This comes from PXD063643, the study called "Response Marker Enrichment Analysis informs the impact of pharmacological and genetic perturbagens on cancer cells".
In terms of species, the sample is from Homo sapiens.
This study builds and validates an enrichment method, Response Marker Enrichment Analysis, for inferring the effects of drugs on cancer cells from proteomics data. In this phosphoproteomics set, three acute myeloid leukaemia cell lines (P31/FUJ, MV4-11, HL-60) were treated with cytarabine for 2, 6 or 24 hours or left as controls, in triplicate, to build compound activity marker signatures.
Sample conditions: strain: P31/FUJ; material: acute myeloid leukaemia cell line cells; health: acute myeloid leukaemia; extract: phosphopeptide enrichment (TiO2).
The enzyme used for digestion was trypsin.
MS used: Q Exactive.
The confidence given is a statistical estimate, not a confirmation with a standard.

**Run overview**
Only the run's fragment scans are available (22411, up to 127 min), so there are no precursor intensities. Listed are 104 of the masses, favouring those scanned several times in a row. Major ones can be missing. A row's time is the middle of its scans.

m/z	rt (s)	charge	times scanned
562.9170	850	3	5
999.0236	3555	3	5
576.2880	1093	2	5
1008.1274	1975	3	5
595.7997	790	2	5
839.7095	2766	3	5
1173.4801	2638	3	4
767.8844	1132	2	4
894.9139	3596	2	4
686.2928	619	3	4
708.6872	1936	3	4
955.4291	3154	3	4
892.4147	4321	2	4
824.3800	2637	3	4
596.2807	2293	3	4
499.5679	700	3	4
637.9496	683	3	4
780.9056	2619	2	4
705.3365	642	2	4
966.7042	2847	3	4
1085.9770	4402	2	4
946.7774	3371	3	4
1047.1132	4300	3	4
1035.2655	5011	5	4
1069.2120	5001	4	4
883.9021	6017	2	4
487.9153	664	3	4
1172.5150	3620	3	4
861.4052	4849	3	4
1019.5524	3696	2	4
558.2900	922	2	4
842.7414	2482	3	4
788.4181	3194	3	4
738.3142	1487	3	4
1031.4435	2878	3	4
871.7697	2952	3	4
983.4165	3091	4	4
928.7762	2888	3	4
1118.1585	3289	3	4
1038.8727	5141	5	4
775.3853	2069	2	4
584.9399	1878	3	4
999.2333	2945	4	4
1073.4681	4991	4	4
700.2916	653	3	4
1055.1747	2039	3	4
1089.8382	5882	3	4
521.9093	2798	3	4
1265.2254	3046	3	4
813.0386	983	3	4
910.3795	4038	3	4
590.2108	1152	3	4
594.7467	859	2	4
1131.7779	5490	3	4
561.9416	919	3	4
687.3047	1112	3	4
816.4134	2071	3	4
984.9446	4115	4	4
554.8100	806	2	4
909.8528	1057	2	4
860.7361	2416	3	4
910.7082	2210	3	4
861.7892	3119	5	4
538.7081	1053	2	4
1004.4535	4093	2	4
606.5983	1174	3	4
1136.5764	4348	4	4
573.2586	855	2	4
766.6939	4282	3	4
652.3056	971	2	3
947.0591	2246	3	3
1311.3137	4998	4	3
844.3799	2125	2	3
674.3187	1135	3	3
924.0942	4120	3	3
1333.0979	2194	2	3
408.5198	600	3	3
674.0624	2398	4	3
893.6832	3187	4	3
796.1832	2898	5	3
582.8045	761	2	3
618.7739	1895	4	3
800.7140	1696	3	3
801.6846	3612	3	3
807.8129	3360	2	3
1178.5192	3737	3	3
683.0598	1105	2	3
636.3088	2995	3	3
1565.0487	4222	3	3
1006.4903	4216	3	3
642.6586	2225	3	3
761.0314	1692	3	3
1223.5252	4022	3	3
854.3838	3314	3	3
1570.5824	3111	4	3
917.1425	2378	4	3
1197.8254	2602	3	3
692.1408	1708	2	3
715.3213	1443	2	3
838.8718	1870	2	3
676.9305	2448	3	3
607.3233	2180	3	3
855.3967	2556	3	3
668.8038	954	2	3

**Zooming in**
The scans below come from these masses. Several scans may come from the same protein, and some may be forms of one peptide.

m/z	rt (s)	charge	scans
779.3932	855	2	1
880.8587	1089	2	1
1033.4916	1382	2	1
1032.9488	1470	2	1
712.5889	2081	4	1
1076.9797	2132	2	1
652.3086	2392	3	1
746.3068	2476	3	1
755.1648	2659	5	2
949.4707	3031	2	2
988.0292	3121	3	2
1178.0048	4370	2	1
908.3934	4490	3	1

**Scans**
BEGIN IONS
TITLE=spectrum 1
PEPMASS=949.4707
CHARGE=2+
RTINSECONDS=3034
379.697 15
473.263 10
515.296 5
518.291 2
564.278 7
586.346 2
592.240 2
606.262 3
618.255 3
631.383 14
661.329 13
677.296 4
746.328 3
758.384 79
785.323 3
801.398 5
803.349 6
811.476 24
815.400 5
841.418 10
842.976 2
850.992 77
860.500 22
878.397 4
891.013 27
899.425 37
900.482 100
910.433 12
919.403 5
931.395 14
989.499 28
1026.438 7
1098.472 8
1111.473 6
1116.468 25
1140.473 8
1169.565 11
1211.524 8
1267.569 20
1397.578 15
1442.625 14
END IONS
Likeliest peptide: KFELLPT[Phospho]PPLS[Phospho]PSRR [65%]; alternatively KFELLPT[Phospho]PPLSPS[Phospho]RR [20%]
The doubt is over which residue is modified.
Source protein: Myc proto-oncogene protein (MYC, P01106)
Peak annotations (top candidate): 515.296: y4, 518.291: b4, 631.383: b5, 811.476: b7-H3PO4, 900.482: prec-H3PO4++, 989.499: y8, 1169.565: y10-H3PO4, 1267.569: y10

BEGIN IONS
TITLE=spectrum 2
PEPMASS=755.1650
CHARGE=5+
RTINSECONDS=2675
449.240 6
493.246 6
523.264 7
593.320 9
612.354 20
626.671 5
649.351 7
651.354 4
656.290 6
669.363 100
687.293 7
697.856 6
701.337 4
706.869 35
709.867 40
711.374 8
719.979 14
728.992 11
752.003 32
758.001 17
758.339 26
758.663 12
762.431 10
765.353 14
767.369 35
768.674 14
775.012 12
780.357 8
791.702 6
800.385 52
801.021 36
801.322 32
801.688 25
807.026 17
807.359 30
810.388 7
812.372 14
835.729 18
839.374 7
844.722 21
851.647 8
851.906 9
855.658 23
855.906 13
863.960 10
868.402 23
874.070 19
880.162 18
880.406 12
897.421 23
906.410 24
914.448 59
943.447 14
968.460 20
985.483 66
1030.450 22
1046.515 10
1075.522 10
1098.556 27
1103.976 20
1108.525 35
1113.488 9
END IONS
Likeliest peptide: AAIPPPVYEEQDRPRS[Phospho]PTGPSNSFLANMGGTVAHK [35%]; alternatively AAIPPPVY[Phospho]EEQDRPRSPTGPSNSFLANMGGTVAHK [10%]; alternatively AAIPPPVYEEQDRPRSPTGPS[Phospho]NSFLANMGGTVAHK [5%]
The doubt is over which residue is modified.
Source protein: Splicing factor 45 (RBM17, Q96I25), if the peptide is right
Peak annotations (top candidate): 493.246: y10++, 612.354: y6, 651.354: y7-H2O, 669.363: y7, 767.369: y15++, 897.421: y9-NH3, 914.448: y9, 943.447: y19++, 968.460: y10-NH3, 985.483: y10, 1098.556: y11

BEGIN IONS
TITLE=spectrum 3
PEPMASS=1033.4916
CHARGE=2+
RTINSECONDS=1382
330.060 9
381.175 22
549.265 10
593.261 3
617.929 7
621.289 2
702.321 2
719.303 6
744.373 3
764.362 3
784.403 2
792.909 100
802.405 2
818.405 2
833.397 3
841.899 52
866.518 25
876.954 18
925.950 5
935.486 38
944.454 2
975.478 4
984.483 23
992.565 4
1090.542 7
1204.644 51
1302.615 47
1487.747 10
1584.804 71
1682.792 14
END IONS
Likeliest peptide: SQPAPPADPDGS[Phospho]PGGAARPIK [90%]
Source protein: Protein lyl-1 (LYL1, P12980)
Peak annotations: 381.175: internal PPAD, 549.265: internal PAPPAD, 593.261: internal PPADPD, 744.373: y16-H3PO4++, 764.362: b8, 792.909: y17-H3PO4++, 833.397: y17-NH3++, 841.899: y17++, 866.518: y9, 876.954: y19-H3PO4++, 925.950: y19++, 984.483: prec-H3PO4++, 992.565: y11-H3PO4, 1090.542: y11, 1204.644: y13-H3PO4, 1302.615: y13, 1487.747: y16-H3PO4, 1584.804: y17-H3PO4, 1682.792: y17

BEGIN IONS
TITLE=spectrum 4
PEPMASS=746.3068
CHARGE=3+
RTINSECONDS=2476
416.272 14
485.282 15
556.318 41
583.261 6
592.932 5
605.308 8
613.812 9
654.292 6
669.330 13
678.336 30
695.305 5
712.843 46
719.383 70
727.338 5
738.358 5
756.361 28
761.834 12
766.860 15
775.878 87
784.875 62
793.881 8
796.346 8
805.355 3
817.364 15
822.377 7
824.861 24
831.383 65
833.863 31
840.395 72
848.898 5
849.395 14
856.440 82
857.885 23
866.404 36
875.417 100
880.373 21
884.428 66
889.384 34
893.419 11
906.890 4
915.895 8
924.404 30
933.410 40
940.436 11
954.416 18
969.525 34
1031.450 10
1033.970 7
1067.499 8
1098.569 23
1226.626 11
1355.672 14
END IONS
Likeliest peptide: SWAQGSS[Phospho]EQELHYAS[Phospho]LQR [85%]; alternatively SWAQGS[Phospho]SEQELHYAS[Phospho]LQR [10%]
The doubt is over which residue is modified.
Source protein: Leukocyte-specific transcript 1 protein (LST1, O00453)
Peak annotations (top candidate): 485.282: y4-H3PO4, 556.318: y5-H3PO4, 583.261: y4, 613.812: y10-H3PO4++, 654.292: y5, 678.336: y11-H3PO4++, 719.383: y6-H3PO4, 727.338: y11++, 761.834: y12-H3PO4++, 805.355: y13-H3PO4++, 817.364: y6, 833.863: y14-H3PO4++, 856.440: y7-H3PO4, 933.410: y16-H3PO4++, 954.416: y7, 969.525: y8-H3PO4, 1067.499: y8, 1098.569: y9-H3PO4, 1226.626: y10-H3PO4, 1355.672: y11-H3PO4

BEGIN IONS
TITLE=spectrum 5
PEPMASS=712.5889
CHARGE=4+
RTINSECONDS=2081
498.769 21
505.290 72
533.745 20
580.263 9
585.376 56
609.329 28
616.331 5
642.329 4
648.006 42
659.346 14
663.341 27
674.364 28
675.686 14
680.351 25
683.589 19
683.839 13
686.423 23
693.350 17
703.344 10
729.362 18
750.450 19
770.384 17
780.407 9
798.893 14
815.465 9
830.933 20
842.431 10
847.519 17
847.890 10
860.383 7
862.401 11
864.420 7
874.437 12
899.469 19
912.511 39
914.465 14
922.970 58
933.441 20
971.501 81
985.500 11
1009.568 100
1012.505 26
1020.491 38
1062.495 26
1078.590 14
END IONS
Likeliest peptide: QDVVGKT[Phospho]PPSTTVGSHS[Phospho]PPETPVLTR [70%]; alternatively QDVVGKT[Phospho]PPSTTVGS[Phospho]HSPPETPVLTR [15%]
The doubt is over which residue is modified.
Source protein: MYND-type zinc finger-containing chromatin reader ZMYND8 (ZMYND8, Q9ULU4), if the peptide is right
Peak annotations (top candidate): 505.290: y9++, 580.263: y10-NH3++, 585.376: y5, 609.329: b6-H2O, 680.351: y13-H3PO4++, 686.423: y6, 780.407: y15-H3PO4++, 815.465: y7, 830.933: y16-H3PO4++, 874.437: y17-H3PO4++, 912.511: y8, 922.970: y18-H3PO4++, 971.501: y19-H3PO4++, 1009.568: y9, 1020.491: y19++, 1078.590: y10-H3PO4

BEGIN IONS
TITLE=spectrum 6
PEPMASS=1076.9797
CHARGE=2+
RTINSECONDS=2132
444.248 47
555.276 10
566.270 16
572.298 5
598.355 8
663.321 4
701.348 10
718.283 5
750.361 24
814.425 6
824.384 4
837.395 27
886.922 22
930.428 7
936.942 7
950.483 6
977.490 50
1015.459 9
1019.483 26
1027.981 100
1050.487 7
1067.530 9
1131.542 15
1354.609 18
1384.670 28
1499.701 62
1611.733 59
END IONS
Likeliest peptide: S[Phospho]NVC[Carbamidomethyl]IN[Deamidated]GNHVYLEQPEAK [85%]
Source protein: Rab11 family-interacting protein 1 (RAB11FIP1, Q6WKZ4)
Peak annotations: 444.248: y4, 555.276: y5-NH3, 572.298: y5, 701.348: y6, 718.283: b12-NH3++, 750.361: y13++, 814.425: y7, 886.922: y15++, 977.490: y8, 1027.981: prec-H3PO4++, 1354.609: b12-H3PO4, 1384.670: y12, 1499.701: y13, 1611.733: b14-H3PO4

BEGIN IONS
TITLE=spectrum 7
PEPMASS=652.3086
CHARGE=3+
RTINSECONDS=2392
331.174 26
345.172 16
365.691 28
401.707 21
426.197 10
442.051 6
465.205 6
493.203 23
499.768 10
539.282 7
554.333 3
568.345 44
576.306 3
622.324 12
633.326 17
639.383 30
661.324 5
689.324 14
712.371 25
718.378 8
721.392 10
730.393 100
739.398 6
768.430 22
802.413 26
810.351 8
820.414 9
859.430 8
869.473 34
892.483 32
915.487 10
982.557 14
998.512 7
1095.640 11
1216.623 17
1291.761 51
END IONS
Likeliest peptide: S[Phospho]IQDLTVTGTEPGQVSSR [70%]; alternatively SIQDLTVT[Phospho]GTEPGQVSSR [10%]; alternatively SIQDLT[Phospho]VTGTEPGQVSSR [5%]; alternatively SIQDLTVTGT[Phospho]EPGQVSSR [5%]
The doubt is over which residue is modified.
Source protein: Mitogen-activated protein kinase kinase kinase 7 (MAP3K7, O43318)
Peak annotations (top candidate): 331.174: y3-H2O, 365.691: y7++, 426.197: b4-H3PO4, 539.282: b5-H3PO4, 576.306: y5, 633.326: y6, 712.371: y7-H2O, 730.393: y7, 739.398: b7-H3PO4, 859.430: y8, 998.512: b10-H3PO4
Likely also present: VAPEEHPVLLTEAPLNPK, 3+, precursor 652.03. Ions: 568.345: y5, 639.383: y6, 869.473: y8, 1095.640: y10, 1291.761: y12

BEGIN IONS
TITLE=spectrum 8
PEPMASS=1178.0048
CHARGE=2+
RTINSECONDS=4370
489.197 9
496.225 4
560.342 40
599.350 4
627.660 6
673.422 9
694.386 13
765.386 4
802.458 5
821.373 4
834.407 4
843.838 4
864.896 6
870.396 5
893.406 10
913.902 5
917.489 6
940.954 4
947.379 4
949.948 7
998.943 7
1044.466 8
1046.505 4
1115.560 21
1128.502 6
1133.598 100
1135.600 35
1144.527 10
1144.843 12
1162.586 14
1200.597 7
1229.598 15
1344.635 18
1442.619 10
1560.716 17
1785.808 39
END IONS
Likeliest peptide: FIIGS[Phospho]VSEDNS[Phospho]EDEISNLVK [90%]; alternatively FIIGSVS[Phospho]EDNS[Phospho]EDEISNLVK [5%]
The doubt is over which residue is modified.
Source protein: Acetyl-CoA carboxylase 1 (ACACA, Q13085)
Peak annotations (top candidate): 560.342: y5, 599.350: b6-H3PO4, 673.422: y6, 802.458: y7, 913.902: y16-H3PO4++, 917.489: y8, 998.943: y18-H3PO4++, 1115.560: y10-H3PO4, 1229.598: y11-H3PO4, 1344.635: y12-H3PO4, 1442.619: y12, 1560.716: y14-H3PO4

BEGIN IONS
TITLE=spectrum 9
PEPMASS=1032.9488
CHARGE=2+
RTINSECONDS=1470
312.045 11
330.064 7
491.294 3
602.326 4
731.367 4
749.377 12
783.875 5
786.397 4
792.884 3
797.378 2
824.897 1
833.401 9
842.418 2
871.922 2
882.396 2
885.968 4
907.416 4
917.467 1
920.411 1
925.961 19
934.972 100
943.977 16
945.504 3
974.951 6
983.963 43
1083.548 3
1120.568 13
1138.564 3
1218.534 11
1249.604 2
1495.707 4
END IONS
Likeliest peptide: KFSKEEPVS[Phospho]S[Phospho]GPEEAVGK [90%]
Source protein: Nucleolar protein 56 (NOP56, O00567)
Peak annotations: 491.294: b4, 602.326: b5-H2O, 731.367: b6-H2O, 749.377: b6, 786.397: y8, 882.396: b16-H3PO4++, 945.504: b8, 983.963: prec-H3PO4++, 1218.534: y12-H3PO4

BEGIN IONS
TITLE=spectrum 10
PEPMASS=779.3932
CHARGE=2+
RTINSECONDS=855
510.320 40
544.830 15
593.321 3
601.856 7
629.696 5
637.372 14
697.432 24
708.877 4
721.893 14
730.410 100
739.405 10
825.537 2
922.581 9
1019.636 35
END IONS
Likeliest peptide: ADANS[Phospho]PPKPLSKPR [99%]
Source protein: DNA (cytosine-5)-methyltransferase 1 (DNMT1, P26358)
Peak annotations: 510.320: y9++, 544.830: y10-H3PO4++, 601.856: y11-H3PO4++, 637.372: y12-H3PO4++, 697.432: y6, 730.410: prec-H3PO4++, 825.537: y7, 922.581: y8, 1019.636: y9

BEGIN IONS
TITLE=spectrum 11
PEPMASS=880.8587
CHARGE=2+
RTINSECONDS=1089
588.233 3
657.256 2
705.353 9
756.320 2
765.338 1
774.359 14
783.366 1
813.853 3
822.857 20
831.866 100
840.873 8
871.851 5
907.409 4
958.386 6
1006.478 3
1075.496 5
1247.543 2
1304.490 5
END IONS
Likeliest peptide: DSGRGDS[Phospho]VSDSGSDALR [90%]
Source protein: Programmed cell death protein 4 (PDCD4, Q53EL6)
Peak annotations: 588.233: b6, 657.256: b7-H3PO4, 705.353: y7, 756.320: b8-H3PO4, 774.359: y16-H3PO4++, 831.866: prec-H3PO4++, 871.851: prec-H2O++, 907.409: y9, 958.386: b10-H3PO4, 1006.478: y10, 1075.496: y11-H3PO4, 1247.543: y13-H3PO4, 1304.490: b14-H3PO4

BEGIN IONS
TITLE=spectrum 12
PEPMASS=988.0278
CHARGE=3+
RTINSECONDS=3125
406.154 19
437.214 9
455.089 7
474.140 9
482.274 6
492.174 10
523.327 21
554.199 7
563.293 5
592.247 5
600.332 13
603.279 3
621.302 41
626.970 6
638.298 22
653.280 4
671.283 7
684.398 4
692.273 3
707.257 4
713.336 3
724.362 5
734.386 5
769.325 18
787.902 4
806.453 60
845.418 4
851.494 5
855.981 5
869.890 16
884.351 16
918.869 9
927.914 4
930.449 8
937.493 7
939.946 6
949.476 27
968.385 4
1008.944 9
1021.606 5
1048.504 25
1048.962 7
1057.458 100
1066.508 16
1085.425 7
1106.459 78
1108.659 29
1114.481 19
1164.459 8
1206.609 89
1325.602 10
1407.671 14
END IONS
Likeliest peptide: DGDSYDPYDFS[Phospho]DT[Phospho]EEEMPQVHTPK [30%]; alternatively DGDSYDPY[Phospho]DFS[Phospho]DTEEEMPQVHTPK [30%]; alternatively DGDSYDPY[Phospho]DFSDT[Phospho]EEEMPQVHTPK [10%]; alternatively DGDS[Phospho]YDPYDFS[Phospho]DTEEEMPQVHTPK [5%]
The doubt is over which residue is modified.
Source protein: DNA replication licensing factor MCM3 (MCM3, P25205), if the peptide is right
Peak annotations (top candidate): 482.274: y4, 563.293: internal PQVHT, 806.453: y7, 918.869: y15-H3PO4++, 937.493: y8, 1048.504: y9-H2O, 1106.459: y18-H3PO4++, 1407.671: y12-H3PO4

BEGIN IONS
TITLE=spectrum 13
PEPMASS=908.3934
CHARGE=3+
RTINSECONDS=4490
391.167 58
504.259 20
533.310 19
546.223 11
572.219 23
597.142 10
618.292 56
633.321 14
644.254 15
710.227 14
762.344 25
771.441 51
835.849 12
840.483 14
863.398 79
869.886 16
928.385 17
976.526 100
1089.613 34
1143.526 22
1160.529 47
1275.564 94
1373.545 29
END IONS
Likeliest peptide: LVGSGFPLPSS[Phospho]DLDDS[Phospho]LTEEIDEK [50%]; alternatively LVGSGFPLPS[Phospho]SDLDDS[Phospho]LTEEIDEK [35%]
The doubt is over which residue is modified.
Source protein: Myb/SANT-like DNA-binding domain-containing protein 4 (MSANTD4, Q8NCY6)
Peak annotations (top candidate): 504.259: y4, 633.321: y5, 762.344: y6, 771.441: b8, 835.849: y14-H3PO4++, 863.398: y7, 1160.529: y10-H3PO4, 1275.564: y11-H3PO4, 1373.545: y11

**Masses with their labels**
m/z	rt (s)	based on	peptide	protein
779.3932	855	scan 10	ADANS[Phospho]PPKPLSKPR	DNMT1
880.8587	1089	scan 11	DSGRGDS[Phospho]VSDSGSDALR	PDCD4
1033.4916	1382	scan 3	SQPAPPADPDGS[Phospho]PGGAARPIK	LYL1
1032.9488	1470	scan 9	KFSKEEPVS[Phospho]S[Phospho]GPEEAVGK	NOP56
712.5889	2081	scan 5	QDVVGKT[Phospho]PPSTTVGSHS[Phospho]PPETPVLTR (uncertain)	ZMYND8, if the peptide is right
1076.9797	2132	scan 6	S[Phospho]NVC[Carbamidomethyl]IN[Deamidated]GNHVYLEQPEAK	RAB11FIP1
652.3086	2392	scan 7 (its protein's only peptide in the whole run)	S[Phospho]IQDLTVTGTEPGQVSSR (site uncertain)	MAP3K7 (rests on one peptide)
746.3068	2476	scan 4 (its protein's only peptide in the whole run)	SWAQGSS[Phospho]EQELHYAS[Phospho]LQR (site uncertain)	LST1 (rests on one peptide)
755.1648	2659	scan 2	AAIPPPVYEEQDRPRS[Phospho]PTGPSNSFLANMGGTVAHK (only a guess)	RBM17, if the peptide is right
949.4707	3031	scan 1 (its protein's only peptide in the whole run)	KFELLPT[Phospho]PPLS[Phospho]PSRR (site uncertain)	MYC (rests on one peptide)
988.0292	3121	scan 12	DGDSYDPYDFS[Phospho]DT[Phospho]EEEMPQVHTPK (only a guess)	MCM3, if the peptide is right
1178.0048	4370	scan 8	FIIGS[Phospho]VSEDNS[Phospho]EDEISNLVK (site uncertain)	ACACA
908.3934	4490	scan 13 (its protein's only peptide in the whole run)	LVGSGFPLPSS[Phospho]DLDDS[Phospho]LTEEIDEK (site uncertain)	MSANTD4 (rests on one peptide)